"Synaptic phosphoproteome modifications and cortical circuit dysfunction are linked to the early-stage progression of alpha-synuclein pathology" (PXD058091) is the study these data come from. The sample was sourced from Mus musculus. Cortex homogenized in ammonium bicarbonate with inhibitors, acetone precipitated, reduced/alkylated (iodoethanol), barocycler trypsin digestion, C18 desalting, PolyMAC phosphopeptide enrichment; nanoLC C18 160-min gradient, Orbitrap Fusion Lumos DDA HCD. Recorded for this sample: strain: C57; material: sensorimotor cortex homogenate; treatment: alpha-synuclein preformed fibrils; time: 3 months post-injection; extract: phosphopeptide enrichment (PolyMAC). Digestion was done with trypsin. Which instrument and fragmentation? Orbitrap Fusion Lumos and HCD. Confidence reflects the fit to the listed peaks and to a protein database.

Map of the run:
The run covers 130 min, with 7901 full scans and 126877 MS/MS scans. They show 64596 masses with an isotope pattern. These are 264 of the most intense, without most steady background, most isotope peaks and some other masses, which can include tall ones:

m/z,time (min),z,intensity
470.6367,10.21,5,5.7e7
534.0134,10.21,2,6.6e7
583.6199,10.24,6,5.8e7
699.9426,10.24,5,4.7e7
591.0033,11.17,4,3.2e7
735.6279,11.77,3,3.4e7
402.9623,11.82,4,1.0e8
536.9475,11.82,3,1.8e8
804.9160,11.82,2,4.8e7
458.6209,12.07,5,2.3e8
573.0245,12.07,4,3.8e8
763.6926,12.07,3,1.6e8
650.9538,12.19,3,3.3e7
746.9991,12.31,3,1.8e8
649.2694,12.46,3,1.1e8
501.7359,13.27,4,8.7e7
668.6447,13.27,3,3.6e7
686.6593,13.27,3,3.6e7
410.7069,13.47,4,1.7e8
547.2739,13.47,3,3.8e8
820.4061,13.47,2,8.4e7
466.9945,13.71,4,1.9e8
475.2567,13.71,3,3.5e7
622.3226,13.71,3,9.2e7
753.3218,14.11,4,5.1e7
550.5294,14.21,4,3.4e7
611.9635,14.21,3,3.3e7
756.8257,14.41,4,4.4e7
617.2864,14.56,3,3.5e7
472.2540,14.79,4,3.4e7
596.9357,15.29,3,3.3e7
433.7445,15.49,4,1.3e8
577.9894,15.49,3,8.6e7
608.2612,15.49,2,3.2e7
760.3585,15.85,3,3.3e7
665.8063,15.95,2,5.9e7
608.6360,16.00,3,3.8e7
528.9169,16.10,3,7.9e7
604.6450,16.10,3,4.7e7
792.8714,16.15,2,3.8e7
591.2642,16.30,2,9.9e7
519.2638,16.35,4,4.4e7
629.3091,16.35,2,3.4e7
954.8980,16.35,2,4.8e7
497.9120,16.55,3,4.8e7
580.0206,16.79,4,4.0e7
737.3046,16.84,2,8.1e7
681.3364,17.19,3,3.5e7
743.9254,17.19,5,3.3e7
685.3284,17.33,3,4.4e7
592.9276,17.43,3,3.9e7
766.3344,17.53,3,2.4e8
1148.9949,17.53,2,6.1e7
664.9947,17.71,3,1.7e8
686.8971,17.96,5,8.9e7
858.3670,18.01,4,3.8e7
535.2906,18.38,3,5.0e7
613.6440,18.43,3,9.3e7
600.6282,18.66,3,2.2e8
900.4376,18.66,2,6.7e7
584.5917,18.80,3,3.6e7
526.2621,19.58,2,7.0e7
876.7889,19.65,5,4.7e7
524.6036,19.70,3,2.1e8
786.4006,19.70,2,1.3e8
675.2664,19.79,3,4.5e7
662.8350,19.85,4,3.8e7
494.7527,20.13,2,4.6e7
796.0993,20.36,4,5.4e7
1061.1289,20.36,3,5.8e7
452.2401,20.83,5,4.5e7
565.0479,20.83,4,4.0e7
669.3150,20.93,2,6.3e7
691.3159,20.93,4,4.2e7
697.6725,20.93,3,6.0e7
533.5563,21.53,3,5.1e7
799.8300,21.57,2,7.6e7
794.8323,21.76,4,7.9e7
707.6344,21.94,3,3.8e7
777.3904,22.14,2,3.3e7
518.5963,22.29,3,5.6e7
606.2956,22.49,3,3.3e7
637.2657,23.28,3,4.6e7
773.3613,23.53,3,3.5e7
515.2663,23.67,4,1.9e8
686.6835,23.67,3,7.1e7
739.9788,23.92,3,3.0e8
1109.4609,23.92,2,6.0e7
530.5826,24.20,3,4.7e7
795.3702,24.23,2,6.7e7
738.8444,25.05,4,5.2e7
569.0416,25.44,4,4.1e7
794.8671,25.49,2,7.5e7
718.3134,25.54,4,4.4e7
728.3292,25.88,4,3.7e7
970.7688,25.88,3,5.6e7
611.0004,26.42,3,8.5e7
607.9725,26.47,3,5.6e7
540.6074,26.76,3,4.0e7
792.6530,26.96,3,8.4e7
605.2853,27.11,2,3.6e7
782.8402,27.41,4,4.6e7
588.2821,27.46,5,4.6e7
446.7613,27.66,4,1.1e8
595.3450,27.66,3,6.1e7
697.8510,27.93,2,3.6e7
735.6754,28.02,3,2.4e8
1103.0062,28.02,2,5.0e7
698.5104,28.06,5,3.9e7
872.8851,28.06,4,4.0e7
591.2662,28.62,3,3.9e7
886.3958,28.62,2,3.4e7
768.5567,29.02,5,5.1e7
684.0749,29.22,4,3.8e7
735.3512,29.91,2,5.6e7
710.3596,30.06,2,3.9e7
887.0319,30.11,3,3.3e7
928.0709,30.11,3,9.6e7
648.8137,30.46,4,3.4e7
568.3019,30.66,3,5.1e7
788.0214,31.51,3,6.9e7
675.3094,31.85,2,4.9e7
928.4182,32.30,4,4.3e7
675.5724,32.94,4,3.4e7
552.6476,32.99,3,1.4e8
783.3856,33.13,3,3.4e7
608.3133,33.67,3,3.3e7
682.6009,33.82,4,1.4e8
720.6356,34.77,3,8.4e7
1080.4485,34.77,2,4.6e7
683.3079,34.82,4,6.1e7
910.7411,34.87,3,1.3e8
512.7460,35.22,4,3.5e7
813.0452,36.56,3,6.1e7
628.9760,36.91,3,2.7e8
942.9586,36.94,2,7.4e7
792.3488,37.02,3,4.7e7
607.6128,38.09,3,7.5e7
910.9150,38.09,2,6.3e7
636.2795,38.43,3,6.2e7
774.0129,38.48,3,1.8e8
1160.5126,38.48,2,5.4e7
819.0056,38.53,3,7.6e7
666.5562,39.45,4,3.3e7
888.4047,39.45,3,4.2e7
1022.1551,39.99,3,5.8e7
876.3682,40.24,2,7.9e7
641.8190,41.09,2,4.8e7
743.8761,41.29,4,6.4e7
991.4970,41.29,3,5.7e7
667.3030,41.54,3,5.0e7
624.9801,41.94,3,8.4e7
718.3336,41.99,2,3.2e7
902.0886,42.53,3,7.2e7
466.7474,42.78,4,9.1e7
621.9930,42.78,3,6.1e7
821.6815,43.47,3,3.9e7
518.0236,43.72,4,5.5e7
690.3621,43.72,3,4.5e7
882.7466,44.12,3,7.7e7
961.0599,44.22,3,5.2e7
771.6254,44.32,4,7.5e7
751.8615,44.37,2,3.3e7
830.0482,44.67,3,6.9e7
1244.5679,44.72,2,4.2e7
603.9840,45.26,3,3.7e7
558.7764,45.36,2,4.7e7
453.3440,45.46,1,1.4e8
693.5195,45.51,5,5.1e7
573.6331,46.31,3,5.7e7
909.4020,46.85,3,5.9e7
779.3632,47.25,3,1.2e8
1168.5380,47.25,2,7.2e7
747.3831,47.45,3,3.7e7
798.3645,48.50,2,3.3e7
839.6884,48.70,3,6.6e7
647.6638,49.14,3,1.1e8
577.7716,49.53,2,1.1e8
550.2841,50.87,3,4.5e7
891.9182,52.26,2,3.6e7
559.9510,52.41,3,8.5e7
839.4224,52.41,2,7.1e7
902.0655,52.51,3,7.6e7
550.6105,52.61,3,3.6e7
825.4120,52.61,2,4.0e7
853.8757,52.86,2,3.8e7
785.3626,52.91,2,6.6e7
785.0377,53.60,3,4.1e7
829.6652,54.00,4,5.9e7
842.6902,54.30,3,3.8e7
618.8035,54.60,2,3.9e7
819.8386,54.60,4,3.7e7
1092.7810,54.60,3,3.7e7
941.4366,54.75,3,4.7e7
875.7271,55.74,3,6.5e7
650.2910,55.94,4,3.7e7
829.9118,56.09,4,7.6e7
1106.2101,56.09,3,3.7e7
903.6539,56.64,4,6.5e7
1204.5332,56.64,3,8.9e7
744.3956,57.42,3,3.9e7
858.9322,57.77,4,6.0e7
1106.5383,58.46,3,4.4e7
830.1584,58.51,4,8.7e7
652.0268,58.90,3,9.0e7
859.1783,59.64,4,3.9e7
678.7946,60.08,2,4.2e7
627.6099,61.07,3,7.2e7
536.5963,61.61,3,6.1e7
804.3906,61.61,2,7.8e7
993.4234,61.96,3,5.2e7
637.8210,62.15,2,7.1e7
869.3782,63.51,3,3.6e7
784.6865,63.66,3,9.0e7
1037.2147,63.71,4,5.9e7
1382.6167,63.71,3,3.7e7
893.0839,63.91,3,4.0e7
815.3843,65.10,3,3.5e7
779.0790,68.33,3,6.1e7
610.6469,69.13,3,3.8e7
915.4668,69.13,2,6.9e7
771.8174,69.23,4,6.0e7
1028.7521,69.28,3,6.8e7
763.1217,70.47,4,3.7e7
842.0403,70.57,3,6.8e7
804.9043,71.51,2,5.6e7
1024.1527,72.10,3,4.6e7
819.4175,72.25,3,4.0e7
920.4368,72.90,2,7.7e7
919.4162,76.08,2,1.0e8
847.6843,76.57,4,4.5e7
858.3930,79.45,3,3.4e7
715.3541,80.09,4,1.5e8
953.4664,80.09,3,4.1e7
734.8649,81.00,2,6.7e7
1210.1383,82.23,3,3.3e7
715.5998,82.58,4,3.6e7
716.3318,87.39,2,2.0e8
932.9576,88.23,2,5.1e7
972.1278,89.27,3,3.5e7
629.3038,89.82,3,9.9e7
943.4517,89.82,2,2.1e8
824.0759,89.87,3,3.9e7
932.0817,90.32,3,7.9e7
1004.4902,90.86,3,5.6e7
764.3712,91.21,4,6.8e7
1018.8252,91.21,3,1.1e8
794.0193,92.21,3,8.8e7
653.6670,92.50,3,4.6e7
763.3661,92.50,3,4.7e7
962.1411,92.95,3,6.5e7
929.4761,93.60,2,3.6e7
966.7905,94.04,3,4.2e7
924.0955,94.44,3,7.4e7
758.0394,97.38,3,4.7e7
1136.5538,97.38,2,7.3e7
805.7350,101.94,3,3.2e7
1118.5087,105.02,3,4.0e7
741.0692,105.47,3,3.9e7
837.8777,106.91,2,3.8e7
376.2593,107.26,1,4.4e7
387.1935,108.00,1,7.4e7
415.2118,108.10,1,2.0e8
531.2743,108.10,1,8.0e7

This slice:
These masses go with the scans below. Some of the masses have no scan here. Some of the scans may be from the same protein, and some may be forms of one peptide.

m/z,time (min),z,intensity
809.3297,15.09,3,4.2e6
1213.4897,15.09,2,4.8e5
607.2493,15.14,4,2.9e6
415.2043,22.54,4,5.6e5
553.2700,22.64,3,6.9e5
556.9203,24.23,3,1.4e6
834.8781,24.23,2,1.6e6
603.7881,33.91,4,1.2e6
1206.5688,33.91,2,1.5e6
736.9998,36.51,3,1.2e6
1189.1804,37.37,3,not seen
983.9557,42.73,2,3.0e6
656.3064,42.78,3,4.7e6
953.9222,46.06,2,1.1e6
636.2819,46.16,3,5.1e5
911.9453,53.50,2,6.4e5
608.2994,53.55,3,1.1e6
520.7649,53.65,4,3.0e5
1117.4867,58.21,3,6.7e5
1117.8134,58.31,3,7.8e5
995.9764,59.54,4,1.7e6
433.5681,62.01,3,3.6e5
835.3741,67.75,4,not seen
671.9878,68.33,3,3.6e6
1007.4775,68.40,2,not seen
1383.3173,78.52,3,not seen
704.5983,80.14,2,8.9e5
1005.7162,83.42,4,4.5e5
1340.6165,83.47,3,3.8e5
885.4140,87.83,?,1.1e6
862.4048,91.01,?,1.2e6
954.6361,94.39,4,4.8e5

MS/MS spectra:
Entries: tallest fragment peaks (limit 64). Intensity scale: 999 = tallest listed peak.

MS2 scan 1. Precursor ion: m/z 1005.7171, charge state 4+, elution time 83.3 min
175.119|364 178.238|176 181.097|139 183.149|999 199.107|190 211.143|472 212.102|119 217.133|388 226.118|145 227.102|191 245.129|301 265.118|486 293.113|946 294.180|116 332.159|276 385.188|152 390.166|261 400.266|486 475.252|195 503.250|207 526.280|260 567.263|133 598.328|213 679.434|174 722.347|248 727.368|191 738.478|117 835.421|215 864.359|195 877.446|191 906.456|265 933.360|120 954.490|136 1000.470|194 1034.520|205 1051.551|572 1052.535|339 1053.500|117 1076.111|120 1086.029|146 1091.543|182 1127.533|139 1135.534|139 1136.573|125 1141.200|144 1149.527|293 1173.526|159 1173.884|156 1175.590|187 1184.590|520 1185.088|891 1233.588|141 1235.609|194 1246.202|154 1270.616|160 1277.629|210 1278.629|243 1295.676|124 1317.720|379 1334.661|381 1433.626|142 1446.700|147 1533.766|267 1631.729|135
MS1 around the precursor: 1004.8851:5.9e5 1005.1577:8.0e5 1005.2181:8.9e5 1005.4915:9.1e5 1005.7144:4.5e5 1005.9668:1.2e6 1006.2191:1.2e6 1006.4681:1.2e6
Assignment: YEPIPFSASMNESTPTGITDHIAQGPEPNLEES(ph)PKR
Reliability: very likely, 90%
Marked peaks: 175.12 (y1) | 265.12 (a2) | 293.11 (b2) | 332.16 (PFS internal) | 390.17 (b3) | 400.27 (y3) | 475.25 (a4) | 503.25 (b4) | 526.28 (y9-H3PO4^2) | 567.26 (y4) | 598.33 (y5-H3PO4) | 727.37 (y6-H3PO4) | 1051.55 (y9-H3PO4) | 1149.53 (y9) | 1184.59 (y22-H3PO4^2) | 1185.09 (y22-H3PO4^2 iso1) | 1233.59 (y22^2) | 1278.63 (y24-H3PO4^2) | 1334.66 (y12-H3PO4) | 1533.77 (y14-H3PO4) | 1631.73 (y14)

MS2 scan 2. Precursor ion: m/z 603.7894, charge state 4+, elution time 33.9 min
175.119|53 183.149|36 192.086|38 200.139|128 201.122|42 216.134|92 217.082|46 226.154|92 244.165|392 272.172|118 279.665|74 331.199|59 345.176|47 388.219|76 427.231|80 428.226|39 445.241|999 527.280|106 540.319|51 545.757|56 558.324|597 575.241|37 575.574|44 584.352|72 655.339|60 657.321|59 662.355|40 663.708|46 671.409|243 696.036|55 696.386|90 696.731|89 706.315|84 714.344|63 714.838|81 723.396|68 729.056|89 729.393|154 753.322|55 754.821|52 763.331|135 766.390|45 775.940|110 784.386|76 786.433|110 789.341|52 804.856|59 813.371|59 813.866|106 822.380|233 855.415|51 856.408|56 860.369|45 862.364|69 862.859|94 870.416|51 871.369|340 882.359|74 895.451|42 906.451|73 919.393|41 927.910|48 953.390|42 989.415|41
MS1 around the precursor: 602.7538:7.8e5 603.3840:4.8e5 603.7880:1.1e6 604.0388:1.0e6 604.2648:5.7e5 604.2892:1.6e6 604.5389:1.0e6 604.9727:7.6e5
Assignment: SKES(ph)LQEAGKSDANTDLIGGSPK
Reliability: near certain, 98%
Marked peaks: 216.13 (b2) | 217.08 (TD internal) | 226.15 (y2-H2O) | 244.17 (y2) | 279.67 (y6^2) | 331.20 (y3) | 345.18 (b3) | 388.22 (y4) | 427.23 (y5-H2O) | 445.24 (y5) | 527.28 (b5-H3PO4) | 540.32 (y6-H2O) | 558.32 (y6) | 655.34 (b6-H3PO4) | 657.32 (b13-H3PO4^2) | 671.41 (y7) | 706.32 (b13^2) | 714.34 (b14-H3PO4^2) | 753.32 (b6) | 754.82 (b14-NH3^2) | 763.33 (b14^2) | 784.39 (b7-H3PO4) | 786.43 (y8) | 804.86 (b15-H2O^2) | 822.38 (b16-H3PO4^2) | 855.42 (b8-H3PO4) | 862.36 (b16-H2O^2) | 862.86 (b16-NH3^2) | 871.37 (b16^2) | 882.36 (b7) | 919.39 (b17-NH3^2) | 927.91 (b17^2) | 953.39 (b8)

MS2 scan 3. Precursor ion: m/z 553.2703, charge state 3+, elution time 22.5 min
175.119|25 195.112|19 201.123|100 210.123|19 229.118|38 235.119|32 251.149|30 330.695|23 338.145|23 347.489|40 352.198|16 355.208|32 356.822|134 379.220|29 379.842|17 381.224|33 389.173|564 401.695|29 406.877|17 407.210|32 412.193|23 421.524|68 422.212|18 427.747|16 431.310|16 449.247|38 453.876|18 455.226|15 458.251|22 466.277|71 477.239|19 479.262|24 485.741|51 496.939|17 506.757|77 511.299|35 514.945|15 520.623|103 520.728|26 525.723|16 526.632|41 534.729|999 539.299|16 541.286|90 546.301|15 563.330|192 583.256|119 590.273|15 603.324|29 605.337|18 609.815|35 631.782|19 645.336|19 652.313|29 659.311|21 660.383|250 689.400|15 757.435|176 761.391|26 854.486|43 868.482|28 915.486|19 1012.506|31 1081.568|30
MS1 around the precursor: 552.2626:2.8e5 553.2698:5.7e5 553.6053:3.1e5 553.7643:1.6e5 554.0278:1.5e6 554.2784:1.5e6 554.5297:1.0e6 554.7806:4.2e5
Assignment: DLLHPS(ph)PEEEKRK
Reliability: very likely, 90%
Marked peaks: 201.12 (a2) | 229.12 (b2) | 431.31 (y3) | 449.25 (y7-H2O^2) | 458.25 (y7^2) | 479.26 (b4) | 541.29 (y9-H3PO4^2) | 590.27 (y9^2) | 609.82 (y10-H3PO4^2) | 645.34 (b6-H3PO4) | 689.40 (y5) | 915.49 (y7) | 1081.57 (y9-H3PO4)

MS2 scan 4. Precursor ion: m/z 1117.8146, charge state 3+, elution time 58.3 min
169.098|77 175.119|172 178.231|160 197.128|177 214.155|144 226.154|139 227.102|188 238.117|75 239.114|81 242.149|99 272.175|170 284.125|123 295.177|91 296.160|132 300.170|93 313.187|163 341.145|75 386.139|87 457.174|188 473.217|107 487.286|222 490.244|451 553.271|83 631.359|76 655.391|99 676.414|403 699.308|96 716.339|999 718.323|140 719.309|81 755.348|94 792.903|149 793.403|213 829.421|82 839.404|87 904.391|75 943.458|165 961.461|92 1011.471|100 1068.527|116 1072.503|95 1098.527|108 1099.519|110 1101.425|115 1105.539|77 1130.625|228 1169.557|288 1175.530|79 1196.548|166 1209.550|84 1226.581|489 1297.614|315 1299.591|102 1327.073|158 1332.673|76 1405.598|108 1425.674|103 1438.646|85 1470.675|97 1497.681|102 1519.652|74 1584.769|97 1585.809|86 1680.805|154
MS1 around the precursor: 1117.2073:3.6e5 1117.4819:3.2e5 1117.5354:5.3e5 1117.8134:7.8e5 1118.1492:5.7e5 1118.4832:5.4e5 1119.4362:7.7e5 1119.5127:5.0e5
Assignment: M(ox)ETAKDGEQS(ph)PSEASPLAQAGPENIPEPMSR at M+1
Reliability: toss-up, 40%
Could also be: M(ox)ETAKDGEQSPSEAS(ph)PLAQAGPENIPEPMSR at M+1 (long shot, 15%); M(ox)ET(ph)AKDGEQ(deam)SPSEASPLAQAGPENIPEPMSR (long shot, 15%); M(ox)ET(ph)AKDGEQSPSEASPLAQAGPENIPEPMSR at M+1 (long shot, 10%); something unlisted (long shot, 20%)
Marked peaks (first sequence): 175.12 (y1) | 284.13 (GPE internal) | 313.19 (LAQ internal) | 341.15 (PEN internal) | 473.22 (y4-NH3) | 490.24 (y4) | 699.31 (y6-NH3) | 716.34 (y6) | 829.42 (y7) | 943.46 (y8) | 1072.50 (y9) | 1169.56 (y10) | 1209.55 (y11-NH3) | 1226.58 (y11) | 1297.61 (y12) | 1425.67 (y13)

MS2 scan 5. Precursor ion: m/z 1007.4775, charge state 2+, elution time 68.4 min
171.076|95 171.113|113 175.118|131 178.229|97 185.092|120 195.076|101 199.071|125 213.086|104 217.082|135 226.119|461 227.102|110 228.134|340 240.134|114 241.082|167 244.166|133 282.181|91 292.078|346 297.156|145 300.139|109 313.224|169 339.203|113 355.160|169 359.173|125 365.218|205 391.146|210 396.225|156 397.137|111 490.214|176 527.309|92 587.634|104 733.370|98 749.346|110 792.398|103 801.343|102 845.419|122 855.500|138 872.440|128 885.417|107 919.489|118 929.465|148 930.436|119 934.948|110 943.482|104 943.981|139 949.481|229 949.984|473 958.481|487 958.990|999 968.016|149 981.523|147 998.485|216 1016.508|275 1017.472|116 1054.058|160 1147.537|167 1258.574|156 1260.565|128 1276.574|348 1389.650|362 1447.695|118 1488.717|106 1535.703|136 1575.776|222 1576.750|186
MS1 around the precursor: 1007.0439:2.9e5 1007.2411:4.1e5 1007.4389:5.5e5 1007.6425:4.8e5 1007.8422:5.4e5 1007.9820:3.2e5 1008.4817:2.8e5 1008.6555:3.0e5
Assignment: GLGISVLEMSHRSS(ph)DFAK
Reliability: toss-up, 50%
Could also be: GLGISVLEMSHRS(ph)SDFAK (toss-up, 40%); GLGISVLEMS(ph)HRSSDFAK (long shot, 10%)
Localization is not certain.
Marked peaks (first sequence): 171.11 (b2) | 228.13 (b3) | 365.22 (y3) | 527.31 (b6) | 792.40 (y7-H3PO4) | 885.42 (y15-NH3^2) | 929.47 (y8-H3PO4) | 958.48 (parent-H3PO4^2) | 958.99 (parent-H3PO4^2 iso1) | 998.49 (parent-H2O^2) | 1016.51 (y9-H3PO4) | 1147.54 (y10-H3PO4) | 1276.57 (y11-H3PO4) | 1389.65 (y12-H3PO4) | 1488.72 (y13-H3PO4) | 1575.78 (y14-H3PO4)

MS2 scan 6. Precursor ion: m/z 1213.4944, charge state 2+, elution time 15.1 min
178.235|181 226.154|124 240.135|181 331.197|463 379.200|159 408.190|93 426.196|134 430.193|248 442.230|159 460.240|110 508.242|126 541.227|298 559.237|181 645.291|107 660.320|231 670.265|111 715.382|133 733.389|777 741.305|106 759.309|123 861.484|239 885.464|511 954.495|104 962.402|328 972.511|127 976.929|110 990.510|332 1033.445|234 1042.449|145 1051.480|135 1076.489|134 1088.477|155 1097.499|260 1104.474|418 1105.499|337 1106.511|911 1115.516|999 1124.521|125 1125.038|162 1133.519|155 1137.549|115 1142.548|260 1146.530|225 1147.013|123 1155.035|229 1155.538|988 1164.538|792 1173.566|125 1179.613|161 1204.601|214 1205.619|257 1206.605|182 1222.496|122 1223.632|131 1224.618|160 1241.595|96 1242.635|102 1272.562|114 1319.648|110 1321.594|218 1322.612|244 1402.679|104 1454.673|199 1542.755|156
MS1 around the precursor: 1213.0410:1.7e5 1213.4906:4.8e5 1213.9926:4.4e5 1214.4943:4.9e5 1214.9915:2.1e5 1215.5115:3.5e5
Assignment: EGKEDEAS(ph)T(ph)DVDEKPKETMK
Reliability: near certain, 99%
Marked peaks: 379.20 (y3) | 426.20 (b4-H2O) | 430.19 (GKED internal) | 508.24 (y4) | 541.23 (b5-H2O) | 559.24 (b5) | 660.32 (y11^2) | 670.27 (b6-H2O) | 715.38 (y6-H2O) | 733.39 (y6) | 741.31 (b7-H2O) | 759.31 (b7) | 861.48 (y7) | 972.51 (y8-H2O) | 990.51 (y8) | 1204.60 (y10) | 1319.65 (y11) | 1402.68 (y12-H3PO4)

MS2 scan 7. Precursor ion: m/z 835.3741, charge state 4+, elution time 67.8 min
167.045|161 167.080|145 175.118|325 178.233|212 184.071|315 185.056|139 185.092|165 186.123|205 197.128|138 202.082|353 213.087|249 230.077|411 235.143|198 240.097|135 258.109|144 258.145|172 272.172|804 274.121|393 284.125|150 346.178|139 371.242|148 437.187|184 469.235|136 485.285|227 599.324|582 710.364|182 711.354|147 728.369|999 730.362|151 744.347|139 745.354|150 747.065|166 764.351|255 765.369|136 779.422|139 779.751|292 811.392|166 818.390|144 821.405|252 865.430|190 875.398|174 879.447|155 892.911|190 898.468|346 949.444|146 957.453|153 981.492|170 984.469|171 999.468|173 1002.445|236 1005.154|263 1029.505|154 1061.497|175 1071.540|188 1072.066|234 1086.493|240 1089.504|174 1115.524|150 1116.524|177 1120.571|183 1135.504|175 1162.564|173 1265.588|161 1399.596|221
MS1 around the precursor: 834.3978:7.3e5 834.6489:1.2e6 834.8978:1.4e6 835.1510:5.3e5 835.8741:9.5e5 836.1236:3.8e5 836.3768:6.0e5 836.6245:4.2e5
Assignment: NDPDAGKEFEQIEQLKS(ph)DDSNGIENNVPR
Reliability: toss-up, 45%
Could also be: NDPDAGKEFEQIEQLKSDDS(ph)NGIENNVPR (toss-up, 40%)
Localization is not certain.
Marked peaks (first sequence): 175.12 (y1) | 186.12 (y3^2) | 202.08 (a2) | 230.08 (b2) | 272.17 (y2) | 284.13 (PDA internal) | 371.24 (y3) | 485.29 (y4) | 599.32 (y5) | 710.36 (y6-H2O) | 711.35 (y6-NH3) | 728.37 (y6) | 898.47 (y8)

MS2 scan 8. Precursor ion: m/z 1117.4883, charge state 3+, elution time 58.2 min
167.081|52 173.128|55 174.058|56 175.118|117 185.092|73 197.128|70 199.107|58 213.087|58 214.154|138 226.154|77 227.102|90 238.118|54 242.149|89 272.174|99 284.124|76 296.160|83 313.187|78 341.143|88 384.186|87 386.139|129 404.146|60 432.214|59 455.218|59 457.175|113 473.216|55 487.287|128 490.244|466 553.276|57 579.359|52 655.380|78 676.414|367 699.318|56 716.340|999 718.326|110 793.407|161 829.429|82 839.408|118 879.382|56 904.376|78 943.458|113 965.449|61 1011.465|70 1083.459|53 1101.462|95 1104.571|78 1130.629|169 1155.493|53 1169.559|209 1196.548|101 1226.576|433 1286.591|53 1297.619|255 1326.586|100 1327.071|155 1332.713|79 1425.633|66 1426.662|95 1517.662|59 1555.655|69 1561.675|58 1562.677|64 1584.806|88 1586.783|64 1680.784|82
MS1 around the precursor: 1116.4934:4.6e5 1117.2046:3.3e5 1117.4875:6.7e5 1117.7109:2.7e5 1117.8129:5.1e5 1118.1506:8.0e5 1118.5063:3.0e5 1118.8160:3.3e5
Assignment: (ac)-METAKDGEQS(ph)PSEASPSAQAGPENIPEPMSR
Reliability: likely, 70%
Could also be: (ac)-METAKDGEQSPSEAS(ph)PSAQAGPENIPEPMSR (long shot, 15%); something unlisted (long shot, 15%)
Localization is not certain.
Marked peaks (first sequence): 167.08 (PS-H2O internal) | 174.06 (b1) | 175.12 (y1) | 185.09 (PS internal) | 199.11 (PE-CO internal) | 227.10 (PE internal) | 284.12 (GPE internal) | 341.14 (PEN internal) | 384.19 (PSAQ internal) | 386.14 (b3-H2O) | 404.15 (b3) | 457.18 (b4-H2O) | 473.22 (y4-NH3) | 490.24 (y4) | 699.32 (y6-NH3) | 716.34 (y6) | 829.43 (y7) | 904.38 (b8) | 943.46 (y8) | 1101.46 (b10-H3PO4) | 1155.49 (b23-H3PO4^2) | 1169.56 (y10) | 1226.58 (y11) | 1297.62 (y12) | 1680.78 (y16)

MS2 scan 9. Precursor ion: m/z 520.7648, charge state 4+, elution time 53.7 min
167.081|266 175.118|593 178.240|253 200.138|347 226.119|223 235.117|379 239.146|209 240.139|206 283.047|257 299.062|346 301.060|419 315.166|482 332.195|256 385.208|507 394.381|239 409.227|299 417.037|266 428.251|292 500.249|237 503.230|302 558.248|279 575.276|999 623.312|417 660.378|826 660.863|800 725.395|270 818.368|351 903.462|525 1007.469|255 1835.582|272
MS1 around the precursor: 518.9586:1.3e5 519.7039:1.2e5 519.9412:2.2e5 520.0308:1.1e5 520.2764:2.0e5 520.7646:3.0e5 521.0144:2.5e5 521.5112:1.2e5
Assignment: AKDLPTFKDNDFLNEGQK
Reliability: very likely, 90%
Marked peaks: 200.14 (b2) | 315.17 (b3) | 332.20 (y3) | 428.25 (b4) | 558.25 (y5-NH3) | 575.28 (y5) | 623.31 (b11^2)

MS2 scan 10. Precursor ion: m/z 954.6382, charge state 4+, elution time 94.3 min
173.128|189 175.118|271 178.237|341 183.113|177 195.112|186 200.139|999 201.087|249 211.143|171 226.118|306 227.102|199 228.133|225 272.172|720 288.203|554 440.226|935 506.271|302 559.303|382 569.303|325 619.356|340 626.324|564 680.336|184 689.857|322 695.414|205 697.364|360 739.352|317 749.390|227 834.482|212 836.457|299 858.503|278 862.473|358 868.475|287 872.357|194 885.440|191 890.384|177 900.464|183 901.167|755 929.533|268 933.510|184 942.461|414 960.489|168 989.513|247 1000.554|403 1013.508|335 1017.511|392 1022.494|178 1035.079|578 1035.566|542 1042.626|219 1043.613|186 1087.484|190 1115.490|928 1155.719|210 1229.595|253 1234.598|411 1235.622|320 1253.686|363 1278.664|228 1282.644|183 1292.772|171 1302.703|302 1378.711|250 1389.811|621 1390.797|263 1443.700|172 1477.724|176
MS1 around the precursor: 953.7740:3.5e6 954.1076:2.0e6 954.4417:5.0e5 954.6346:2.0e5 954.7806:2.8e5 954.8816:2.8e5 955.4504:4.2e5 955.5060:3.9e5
Assignment: AEEEEC(cam)ENDGVGGSLLC(cam)SYGT(ph)PPDS(ph)PGNLLSFPR at M+2
Reliability: long shot, 20%
Could also be: AEEEEC(cam)ENDGVGGSLLC(cam)S(ph)YGTPPDS(ph)PGNLLSFPR at M+2 (long shot, 15%); AEEEEC(cam)ENDGVGGS(ph)LLC(cam)SYGTPPDS(ph)PGNLLSFPR at M+2 (long shot, 15%); something unlisted (toss-up, 50%)
Localization is not certain.
Marked peaks (first sequence): 175.12 (y1) | 201.09 (b2) | 272.17 (y2) | 506.27 (y4) | 619.36 (y5) | 689.86 (y13-H3PO4^2) | 1000.55 (y9) | 1378.71 (y13-H3PO4)

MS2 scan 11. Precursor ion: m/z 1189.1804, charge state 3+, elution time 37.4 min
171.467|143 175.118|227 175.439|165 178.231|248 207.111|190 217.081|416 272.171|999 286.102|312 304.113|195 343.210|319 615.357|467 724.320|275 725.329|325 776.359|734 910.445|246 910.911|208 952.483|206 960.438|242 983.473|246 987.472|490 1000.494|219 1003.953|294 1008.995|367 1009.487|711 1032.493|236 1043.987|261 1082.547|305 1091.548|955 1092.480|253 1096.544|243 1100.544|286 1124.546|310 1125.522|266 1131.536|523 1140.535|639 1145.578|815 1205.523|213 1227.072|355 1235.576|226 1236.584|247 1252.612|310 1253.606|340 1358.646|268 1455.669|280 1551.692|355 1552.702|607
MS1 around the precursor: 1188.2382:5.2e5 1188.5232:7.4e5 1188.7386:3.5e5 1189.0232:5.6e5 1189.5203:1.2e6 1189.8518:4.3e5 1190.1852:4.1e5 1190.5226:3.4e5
Assignment: TDSFSNTASSPDATS(ph)PTGPLPSDQHQEDSGKAPR
Reliability: likely, 70%
Could also be: TDSFSNTASS(ph)PDATSPTGPLPSDQHQEDSGKAPR (long shot, 10%); something unlisted (long shot, 20%)
Localization is not certain.
Marked peaks (first sequence): 175.12 (y1) | 217.08 (b2) | 272.17 (y2) | 286.10 (b3-H2O) | 304.11 (b3) | 343.21 (y3) | 615.36 (y6) | 776.36 (y14^2) | 987.47 (y9) | 1000.49 (y19-NH3^2) | 1009.00 (y19^2) | 1092.48 (y20^2) | 1124.55 (y10) | 1235.58 (y11-NH3) | 1236.58 (y11-NH3 iso1) | 1252.61 (y11) | 1253.61 (y11 iso1) | 1551.69 (y14) | 1552.70 (y14 iso1)

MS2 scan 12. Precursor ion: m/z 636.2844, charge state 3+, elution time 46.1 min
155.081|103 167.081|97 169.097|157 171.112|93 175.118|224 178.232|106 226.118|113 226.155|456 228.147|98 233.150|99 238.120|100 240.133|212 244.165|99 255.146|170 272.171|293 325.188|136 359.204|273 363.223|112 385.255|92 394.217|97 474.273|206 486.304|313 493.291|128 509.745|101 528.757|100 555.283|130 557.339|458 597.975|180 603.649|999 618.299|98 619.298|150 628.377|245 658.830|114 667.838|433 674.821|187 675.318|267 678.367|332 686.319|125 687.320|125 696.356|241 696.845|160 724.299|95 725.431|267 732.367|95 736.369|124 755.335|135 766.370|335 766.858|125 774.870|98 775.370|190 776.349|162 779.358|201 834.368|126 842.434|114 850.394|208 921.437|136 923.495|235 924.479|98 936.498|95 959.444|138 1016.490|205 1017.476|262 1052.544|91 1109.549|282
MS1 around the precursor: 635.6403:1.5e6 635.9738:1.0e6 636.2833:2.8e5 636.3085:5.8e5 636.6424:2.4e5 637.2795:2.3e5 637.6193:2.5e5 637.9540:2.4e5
Assignment: GLC(cam)SGPGAGEES(ph)PAATLPR
Reliability: near certain, 99%
Marked peaks: 171.11 (b2) | 175.12 (y1) | 226.12 (PGA internal) | 240.13 (PAA internal) | 255.15 (y2-NH3) | 272.17 (y2) | 363.22 (y7^2) | 385.26 (y3) | 486.30 (y4) | 555.28 (y11-H3PO4^2) | 557.34 (y5) | 628.38 (y6) | 667.84 (y14-H3PO4^2) | 696.36 (y15-H3PO4^2) | 725.43 (y7) | 923.50 (y9-H3PO4) | 1052.54 (y10-H3PO4) | 1109.55 (y11-H3PO4)

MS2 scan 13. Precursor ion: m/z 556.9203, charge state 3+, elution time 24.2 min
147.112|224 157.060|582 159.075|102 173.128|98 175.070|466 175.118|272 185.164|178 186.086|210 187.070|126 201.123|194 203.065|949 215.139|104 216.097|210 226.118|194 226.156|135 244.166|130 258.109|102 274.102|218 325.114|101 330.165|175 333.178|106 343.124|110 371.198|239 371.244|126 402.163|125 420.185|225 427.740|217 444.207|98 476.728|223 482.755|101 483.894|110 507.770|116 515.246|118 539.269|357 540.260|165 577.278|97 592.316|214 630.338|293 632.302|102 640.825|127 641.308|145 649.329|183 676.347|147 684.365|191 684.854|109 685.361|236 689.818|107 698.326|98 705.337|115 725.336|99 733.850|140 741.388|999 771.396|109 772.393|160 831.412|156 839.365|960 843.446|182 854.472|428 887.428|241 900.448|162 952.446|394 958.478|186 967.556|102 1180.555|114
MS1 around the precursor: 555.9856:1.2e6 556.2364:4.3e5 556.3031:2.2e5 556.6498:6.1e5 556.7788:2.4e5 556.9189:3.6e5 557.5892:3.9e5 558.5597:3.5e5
Assignment: SDANTDLIGGS(ph)PKGEK
Reliability: near certain, 99%
Marked peaks: 147.11 (y1) | 159.08 (DA-CO internal) | 175.07 (a2) | 186.09 (AN internal) | 187.07 (DA internal) | 203.07 (b2) | 216.10 (NT internal) | 226.16 (PK internal) | 274.10 (b3) | 330.17 (TDL internal) | 333.18 (y3) | 371.20 (y8-H3PO4^2) | 402.16 (DANT internal) | 420.19 (y8^2) | 427.74 (y9-H3PO4^2) | 444.21 (NTDL internal) | 476.73 (y9^2) | 592.32 (y12-H3PO4^2) | 632.30 (y12-H2O^2) | 641.31 (y12^2) | 684.37 (y7-H3PO4) | 684.85 (y14-H3PO4^2) | 689.82 (y13-NH3^2) | 698.33 (y13^2) | 733.85 (y14^2) | 741.39 (y8-H3PO4) | 839.37 (y8) | 854.47 (y9-H3PO4) | 952.45 (y9) | 967.56 (y10-H3PO4) | 1180.56 (y11)

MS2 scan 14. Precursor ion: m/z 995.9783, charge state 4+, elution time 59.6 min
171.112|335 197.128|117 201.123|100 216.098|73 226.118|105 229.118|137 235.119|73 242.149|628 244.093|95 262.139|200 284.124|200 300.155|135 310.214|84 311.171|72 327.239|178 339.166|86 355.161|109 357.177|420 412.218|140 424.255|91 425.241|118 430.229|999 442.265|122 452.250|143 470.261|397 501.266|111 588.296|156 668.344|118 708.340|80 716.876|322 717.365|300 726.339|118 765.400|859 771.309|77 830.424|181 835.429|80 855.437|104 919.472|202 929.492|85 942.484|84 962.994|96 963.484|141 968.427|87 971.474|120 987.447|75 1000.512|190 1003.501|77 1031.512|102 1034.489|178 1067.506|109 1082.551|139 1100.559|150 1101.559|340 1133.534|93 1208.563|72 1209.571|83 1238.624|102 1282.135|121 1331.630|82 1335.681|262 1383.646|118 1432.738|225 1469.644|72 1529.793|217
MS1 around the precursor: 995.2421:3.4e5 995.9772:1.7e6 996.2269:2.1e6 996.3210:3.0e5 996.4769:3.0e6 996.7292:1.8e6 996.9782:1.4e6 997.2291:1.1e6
Assignment: IGALDLTNSSSSSSPTTTTHSPAAS(ph)PPPHTAVLESAPADK
Reliability: very likely, 95%
Marked peaks: 171.11 (b2) | 201.12 (LD-CO internal) | 216.10 (TN internal) | 229.12 (LD internal) | 235.12 (PH internal) | 242.15 (b3) | 262.14 (y2) | 284.12 (PAD internal) | 300.16 (ALD internal) | 355.16 (APAD internal) | 357.18 (GALD internal) | 412.22 (y4-H2O) | 430.23 (y4) | 442.27 (a5) | 452.25 (b5-H2O) | 470.26 (b5) | 501.27 (y5) | 588.30 (y6) | 668.34 (y13^2) | 716.88 (y14^2) | 765.40 (y15^2) | 830.42 (y8) | 835.43 (y17-H3PO4^2) | 919.47 (y19-H3PO4^2) | 929.49 (y9) | 962.99 (y20-H3PO4^2) | 971.47 (parent-H3PO4^4) | 1031.51 (y21-H3PO4^2) | 1238.62 (y12) | 1282.14 (y26-H3PO4^2) | 1335.68 (y13) | 1432.74 (y14) | 1529.79 (y15)

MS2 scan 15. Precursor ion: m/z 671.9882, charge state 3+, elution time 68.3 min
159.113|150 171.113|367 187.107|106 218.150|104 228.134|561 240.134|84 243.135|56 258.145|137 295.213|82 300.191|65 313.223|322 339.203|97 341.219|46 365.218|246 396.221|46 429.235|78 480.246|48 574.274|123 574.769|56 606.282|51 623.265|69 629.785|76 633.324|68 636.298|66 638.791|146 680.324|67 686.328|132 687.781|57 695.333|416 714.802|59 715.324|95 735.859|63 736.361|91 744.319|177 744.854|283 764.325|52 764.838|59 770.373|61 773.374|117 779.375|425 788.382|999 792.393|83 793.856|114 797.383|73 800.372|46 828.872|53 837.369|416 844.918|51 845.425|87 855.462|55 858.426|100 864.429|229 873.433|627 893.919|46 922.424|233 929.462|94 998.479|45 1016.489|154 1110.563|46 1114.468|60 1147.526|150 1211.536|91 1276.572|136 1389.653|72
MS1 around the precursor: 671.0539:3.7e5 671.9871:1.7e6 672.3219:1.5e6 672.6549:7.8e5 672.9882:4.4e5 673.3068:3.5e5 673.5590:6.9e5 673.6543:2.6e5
Assignment: GLGISVLEMSHRSS(ph)DFAK
Reliability: toss-up, 50%
Could also be: GLGISVLEMSHRS(ph)SDFAK (toss-up, 50%)
Localization is not certain.
Marked peaks (first sequence): 159.11 (SV-CO internal) | 171.11 (b2) | 187.11 (SV internal) | 218.15 (y2) | 228.13 (b3) | 240.13 (GIS-H2O internal) | 243.14 (LE internal) | 258.15 (GIS internal) | 300.19 (ISV internal) | 313.22 (a4) | 341.22 (b4) | 365.22 (y3) | 429.24 (SVLE internal) | 480.25 (y4) | 574.27 (y10-H3PO4^2) | 636.30 (y6-H3PO4) | 638.79 (y11-H3PO4^2) | 687.78 (y11^2) | 695.33 (y12-H3PO4^2) | 744.32 (y12^2) | 788.38 (y14-H3PO4^2) | 792.39 (y7-H3PO4) | 793.86 (y13^2) | 837.37 (y14^2) | 844.92 (y15-H3PO4^2) | 845.43 (y15-H3PO4^2 iso1) | 873.43 (y16-H3PO4^2) | 893.92 (y15^2) | 922.42 (y16^2) | 929.46 (y8-H3PO4) | 1016.49 (y9-H3PO4) | 1114.47 (y9) | 1147.53 (y10-H3PO4) | 1276.57 (y11-H3PO4) | 1389.65 (y12-H3PO4)

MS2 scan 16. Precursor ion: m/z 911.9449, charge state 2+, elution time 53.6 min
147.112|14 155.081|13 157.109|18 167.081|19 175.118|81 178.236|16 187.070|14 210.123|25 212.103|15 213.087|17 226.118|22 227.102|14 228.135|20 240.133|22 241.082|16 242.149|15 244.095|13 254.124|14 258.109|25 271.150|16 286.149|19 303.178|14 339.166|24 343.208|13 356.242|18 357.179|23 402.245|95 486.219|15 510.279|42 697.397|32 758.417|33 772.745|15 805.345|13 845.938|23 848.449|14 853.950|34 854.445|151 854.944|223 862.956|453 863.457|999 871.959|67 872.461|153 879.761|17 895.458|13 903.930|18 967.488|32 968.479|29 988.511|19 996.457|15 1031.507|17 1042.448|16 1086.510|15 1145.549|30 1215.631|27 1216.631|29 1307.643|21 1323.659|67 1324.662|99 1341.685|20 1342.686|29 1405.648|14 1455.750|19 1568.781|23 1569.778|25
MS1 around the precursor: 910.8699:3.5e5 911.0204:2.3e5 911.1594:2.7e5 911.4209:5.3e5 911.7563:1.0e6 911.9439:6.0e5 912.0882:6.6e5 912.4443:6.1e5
Assignment: RNLGS(ph)INTELQDVQR
Reliability: near certain, 99%
Marked peaks: 157.11 (y1-H2O) | 175.12 (y1) | 254.12 (b2-NH3) | 271.15 (b2) | 286.15 (y2-NH3) | 303.18 (y2) | 356.24 (a3) | 357.18 (LQD internal) | 402.25 (y3) | 486.22 (ELQD internal) | 510.28 (b5-H3PO4) | 758.42 (y6) | 862.96 (parent-H3PO4^2) | 967.49 (b9-H3PO4) | 988.51 (y8) | 1215.63 (y10) | 1216.63 (y10 iso1) | 1323.66 (b12-H3PO4) | 1324.66 (b12-H3PO4 iso1) | 1341.69 (y12-H3PO4) | 1342.69 (y12-H3PO4 iso1) | 1568.78 (y14-H3PO4) | 1569.78 (y14-H3PO4 iso1)

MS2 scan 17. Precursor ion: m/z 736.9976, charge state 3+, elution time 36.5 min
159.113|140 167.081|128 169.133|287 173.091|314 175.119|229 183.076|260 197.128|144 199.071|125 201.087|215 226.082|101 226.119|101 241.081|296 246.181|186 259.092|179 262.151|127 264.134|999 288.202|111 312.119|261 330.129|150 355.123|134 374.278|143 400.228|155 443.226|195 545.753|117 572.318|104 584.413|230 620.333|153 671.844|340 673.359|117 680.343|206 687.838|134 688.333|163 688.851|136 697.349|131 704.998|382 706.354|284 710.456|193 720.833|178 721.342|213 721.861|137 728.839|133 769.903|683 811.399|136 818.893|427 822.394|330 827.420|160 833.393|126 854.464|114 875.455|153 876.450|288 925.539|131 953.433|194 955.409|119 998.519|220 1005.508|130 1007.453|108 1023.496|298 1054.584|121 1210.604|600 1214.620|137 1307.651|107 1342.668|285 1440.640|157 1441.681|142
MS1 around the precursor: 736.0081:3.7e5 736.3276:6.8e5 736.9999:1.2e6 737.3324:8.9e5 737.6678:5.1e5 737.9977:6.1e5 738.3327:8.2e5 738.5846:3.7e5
Assignment: EAEENPVGAC(cam)ESQGS(ph)PLKVK
Reliability: very likely, 95%
Marked peaks: 173.09 (a2) | 183.08 (b2-H2O) | 201.09 (b2) | 246.18 (y2) | 312.12 (b3-H2O) | 330.13 (b3) | 374.28 (y3) | 584.41 (y5) | 671.84 (y13-H3PO4^2) | 710.46 (y7-H3PO4) | 720.83 (y13^2) | 769.90 (y15-H3PO4^2) | 818.89 (y15^2) | 925.54 (y9-H3PO4) | 1005.51 (y9-H2O) | 1054.58 (y10-H3PO4) | 1214.62 (y11-H3PO4) | 1342.67 (y13-H3PO4) | 1440.64 (y13)

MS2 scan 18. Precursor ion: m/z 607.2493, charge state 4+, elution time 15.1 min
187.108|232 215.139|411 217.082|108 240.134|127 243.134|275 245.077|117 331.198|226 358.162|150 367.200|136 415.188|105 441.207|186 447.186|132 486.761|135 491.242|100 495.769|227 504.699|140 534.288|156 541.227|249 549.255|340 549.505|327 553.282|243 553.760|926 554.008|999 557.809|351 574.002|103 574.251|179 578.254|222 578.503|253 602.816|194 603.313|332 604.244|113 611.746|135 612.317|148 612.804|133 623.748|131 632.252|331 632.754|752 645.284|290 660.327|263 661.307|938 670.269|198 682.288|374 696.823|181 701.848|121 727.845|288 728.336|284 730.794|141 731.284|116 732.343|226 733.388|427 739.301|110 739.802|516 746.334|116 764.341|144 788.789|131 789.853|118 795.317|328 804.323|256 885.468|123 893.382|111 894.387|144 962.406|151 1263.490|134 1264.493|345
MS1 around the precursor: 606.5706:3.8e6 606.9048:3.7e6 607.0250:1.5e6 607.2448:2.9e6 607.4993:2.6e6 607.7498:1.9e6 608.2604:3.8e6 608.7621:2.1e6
Assignment: EGKEDEAS(ph)T(ph)DVDEKPKETMK
Reliability: very likely, 90%
Marked peaks: 367.20 (y6^2) | 486.76 (y8-H2O^2) | 495.77 (y8^2) | 541.23 (b5-H2O) | 553.28 (y9^2) | 602.82 (y10^2) | 660.33 (y11^2) | 670.27 (b6-H2O) | 701.85 (y12-H3PO4^2) | 733.39 (y6)

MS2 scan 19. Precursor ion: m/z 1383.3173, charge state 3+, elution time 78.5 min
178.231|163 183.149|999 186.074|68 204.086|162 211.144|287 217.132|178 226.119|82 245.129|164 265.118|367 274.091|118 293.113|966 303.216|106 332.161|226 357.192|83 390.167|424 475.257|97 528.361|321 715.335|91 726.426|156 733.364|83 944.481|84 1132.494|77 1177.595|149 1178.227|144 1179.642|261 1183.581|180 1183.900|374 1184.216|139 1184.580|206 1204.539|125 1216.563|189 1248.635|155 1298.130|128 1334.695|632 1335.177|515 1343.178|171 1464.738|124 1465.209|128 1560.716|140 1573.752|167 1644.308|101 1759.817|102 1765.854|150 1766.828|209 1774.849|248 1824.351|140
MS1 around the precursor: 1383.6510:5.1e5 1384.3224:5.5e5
Compared with scan 1, this peptide measures about 128.09 Da heavier. Recurring here: that scan's b2 and b3. Moved by the same mass: scan 1's y1 to 303.22 (y2 here), y3 to 528.36 (y4 here), y14 to 1759.82 (y15 here).
Assignment: YEPIPFSASMNESTPTGITDHIAQGPEPNLEES(ph)PKRK
Reliability: very likely, 90%
Marked peaks: 265.12 (a2) | 293.11 (b2) | 303.22 (y2) | 332.16 (PFS internal) | 390.17 (b3) | 528.36 (y4) | 726.43 (y6-H3PO4) | 1179.64 (y10-H3PO4) | 1248.64 (y23-H3PO4^2) | 1560.72 (y13) | 1759.82 (y15) | 1774.85 (y32^2)

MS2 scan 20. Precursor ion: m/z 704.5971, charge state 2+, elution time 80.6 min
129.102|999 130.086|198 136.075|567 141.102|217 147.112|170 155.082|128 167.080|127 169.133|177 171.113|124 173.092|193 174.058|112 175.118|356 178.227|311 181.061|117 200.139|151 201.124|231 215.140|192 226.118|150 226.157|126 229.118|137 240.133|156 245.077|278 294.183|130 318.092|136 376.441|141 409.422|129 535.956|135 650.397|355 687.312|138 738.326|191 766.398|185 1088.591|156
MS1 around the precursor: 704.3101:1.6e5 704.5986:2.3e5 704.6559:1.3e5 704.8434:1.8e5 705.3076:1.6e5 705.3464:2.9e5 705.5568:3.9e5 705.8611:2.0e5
Assignment: unknown

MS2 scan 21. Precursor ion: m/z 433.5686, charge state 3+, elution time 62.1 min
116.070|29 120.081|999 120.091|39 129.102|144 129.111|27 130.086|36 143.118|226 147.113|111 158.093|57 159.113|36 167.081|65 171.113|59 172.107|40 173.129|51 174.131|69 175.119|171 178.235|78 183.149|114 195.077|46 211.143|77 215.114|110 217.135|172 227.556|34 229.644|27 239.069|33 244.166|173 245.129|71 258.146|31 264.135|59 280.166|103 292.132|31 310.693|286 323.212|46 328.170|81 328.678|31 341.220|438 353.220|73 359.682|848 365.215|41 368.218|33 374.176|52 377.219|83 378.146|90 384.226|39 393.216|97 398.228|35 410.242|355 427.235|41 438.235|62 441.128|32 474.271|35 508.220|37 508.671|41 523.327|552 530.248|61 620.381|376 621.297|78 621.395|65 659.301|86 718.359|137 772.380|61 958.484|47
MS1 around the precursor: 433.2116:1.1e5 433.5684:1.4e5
Assignment: GLGISVLEMSHR
Reliability: near certain, 99%
Marked peaks: 143.12 (a2) | 158.09 (y1-NH3) | 171.11 (b2) | 175.12 (y1) | 258.15 (GIS internal) | 323.21 (b4-H2O) | 341.22 (b4) | 374.18 (LEM internal) | 410.24 (b5-H2O) | 530.25 (y4) | 659.30 (y5) | 772.38 (y6) | 958.48 (y8)

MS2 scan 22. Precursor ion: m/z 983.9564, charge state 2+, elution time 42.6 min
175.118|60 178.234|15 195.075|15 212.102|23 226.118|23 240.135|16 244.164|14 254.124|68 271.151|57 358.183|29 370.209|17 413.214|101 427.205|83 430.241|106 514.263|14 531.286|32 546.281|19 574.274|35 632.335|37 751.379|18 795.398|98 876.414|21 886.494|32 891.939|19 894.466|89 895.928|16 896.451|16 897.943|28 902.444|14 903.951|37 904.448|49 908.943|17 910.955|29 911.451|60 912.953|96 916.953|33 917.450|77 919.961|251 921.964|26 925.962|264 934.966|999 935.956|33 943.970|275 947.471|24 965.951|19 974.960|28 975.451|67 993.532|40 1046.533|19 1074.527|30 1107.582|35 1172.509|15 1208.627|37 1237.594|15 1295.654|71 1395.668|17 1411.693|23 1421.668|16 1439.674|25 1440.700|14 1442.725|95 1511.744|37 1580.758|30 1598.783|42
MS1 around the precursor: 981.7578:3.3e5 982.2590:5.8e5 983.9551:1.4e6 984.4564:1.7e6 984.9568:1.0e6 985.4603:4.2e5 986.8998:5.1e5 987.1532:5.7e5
Assignment: NRSS(ph)FSTNVVYTTPGTR
Reliability: near certain, 98%
Marked peaks: 175.12 (y1) | 254.12 (b2-NH3) | 271.15 (b2) | 358.18 (b3) | 413.21 (y4-NH3) | 427.21 (b4-H3PO4) | 430.24 (y4) | 514.26 (y5-NH3) | 531.29 (y5) | 574.27 (b5-H3PO4) | 632.34 (y6) | 795.40 (y7) | 894.47 (y8) | 934.97 (parent-H3PO4^2) | 993.53 (y9) | 1074.53 (b10-H3PO4) | 1107.58 (y10) | 1172.51 (b10) | 1208.63 (y11) | 1237.59 (b11-H3PO4) | 1295.65 (y12) | 1442.73 (y13) | 1511.74 (y14-H3PO4) | 1598.78 (y15-H3PO4)

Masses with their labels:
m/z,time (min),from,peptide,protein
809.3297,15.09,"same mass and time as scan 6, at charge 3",EGKEDEAS(ph)T(ph)DVDEKPKETMK,Slc16a1
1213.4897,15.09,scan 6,EGKEDEAS(ph)T(ph)DVDEKPKETMK,Slc16a1
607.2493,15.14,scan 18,EGKEDEAS(ph)T(ph)DVDEKPKETMK,Slc16a1
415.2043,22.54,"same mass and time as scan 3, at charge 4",DLLHPS(ph)PEEEKRK,Rps27
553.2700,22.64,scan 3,DLLHPS(ph)PEEEKRK,Rps27
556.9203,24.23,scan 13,SDANTDLIGGS(ph)PKGEK,Slc16a1
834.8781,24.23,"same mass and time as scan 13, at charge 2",SDANTDLIGGS(ph)PKGEK,Slc16a1
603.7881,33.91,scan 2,SKES(ph)LQEAGKSDANTDLIGGSPK,Slc16a1
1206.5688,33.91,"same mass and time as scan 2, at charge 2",SKES(ph)LQEAGKSDANTDLIGGSPK,Slc16a1
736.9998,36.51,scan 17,EAEENPVGAC(cam)ESQGS(ph)PLKVK,Sh3pxd2a
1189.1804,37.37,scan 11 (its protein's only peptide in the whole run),TDSFSNTASSPDATS(ph)PTGPLPSDQHQEDSGKAPR (uncertain),"Arhgap25, if the peptide is right (rests on one peptide)"
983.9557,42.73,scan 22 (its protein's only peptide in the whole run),NRSS(ph)FSTNVVYTTPGTR,Adcy1 (rests on one peptide)
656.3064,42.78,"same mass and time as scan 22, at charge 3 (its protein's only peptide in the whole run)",NRSS(ph)FSTNVVYTTPGTR,Adcy1 (rests on one peptide)
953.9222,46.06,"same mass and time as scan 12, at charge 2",GLC(cam)SGPGAGEES(ph)PAATLPR,Pgrmc2
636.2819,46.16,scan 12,GLC(cam)SGPGAGEES(ph)PAATLPR,Pgrmc2
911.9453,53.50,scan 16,RNLGS(ph)INTELQDVQR,Sec22b
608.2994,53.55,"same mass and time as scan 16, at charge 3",RNLGS(ph)INTELQDVQR,Sec22b
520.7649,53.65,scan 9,AKDLPTFKDNDFLNEGQK,Pip4k2b
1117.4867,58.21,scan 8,(ac)-METAKDGEQS(ph)PSEASPSAQAGPENIPEPMSR (site uncertain),Trappc12
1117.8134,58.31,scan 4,M(ox)ETAKDGEQS(ph)PSEASPLAQAGPENIPEPMSR at M+1 (only a guess),"a variant or close relative of Trappc12, if the peptide is right"
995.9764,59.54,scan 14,IGALDLTNSSSSSSPTTTTHSPAAS(ph)PPPHTAVLESAPADK,Rasgrf2
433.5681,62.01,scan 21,GLGISVLEMSHR,Psat1
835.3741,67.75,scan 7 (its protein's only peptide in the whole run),NDPDAGKEFEQIEQLKS(ph)DDSNGIENNVPR (site uncertain),Emb (rests on one peptide)
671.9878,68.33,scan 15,GLGISVLEMSHRSS(ph)DFAK (site uncertain),Psat1
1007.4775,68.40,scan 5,GLGISVLEMSHRSS(ph)DFAK (site uncertain),Psat1
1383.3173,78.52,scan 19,YEPIPFSASMNESTPTGITDHIAQGPEPNLEES(ph)PKRK,Ociad1
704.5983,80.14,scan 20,not assigned,-
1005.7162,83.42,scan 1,YEPIPFSASMNESTPTGITDHIAQGPEPNLEES(ph)PKR,Ociad1
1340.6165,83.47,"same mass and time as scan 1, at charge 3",YEPIPFSASMNESTPTGITDHIAQGPEPNLEES(ph)PKR,Ociad1
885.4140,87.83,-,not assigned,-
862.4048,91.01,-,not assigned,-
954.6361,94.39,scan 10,AEEEEC(cam)ENDGVGGSLLC(cam)SYGT(ph)PPDS(ph)PGNLLSFPR at M+2 (only a guess),"Pip4k2b, if the peptide is right"

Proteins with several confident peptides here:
- Scans 1 and 19: 2 peptides of OCIA domain-containing protein 1 (Ociad1, Q9CRD0). These scans cover residues 161-197 of its 247 residues.
- Scans 2, 6, 13 and 18: 3 peptides of Monocarboxylate transporter 1 (Slc16a1, P53986). These scans cover residues 210-235 and 454-473 of its 493 residues.
- Scans 5, 15 and 21: 2 peptides of Phosphoserine aminotransferase (Psat1, Q99K85). These scans cover residues 34-51 of its 370 residues.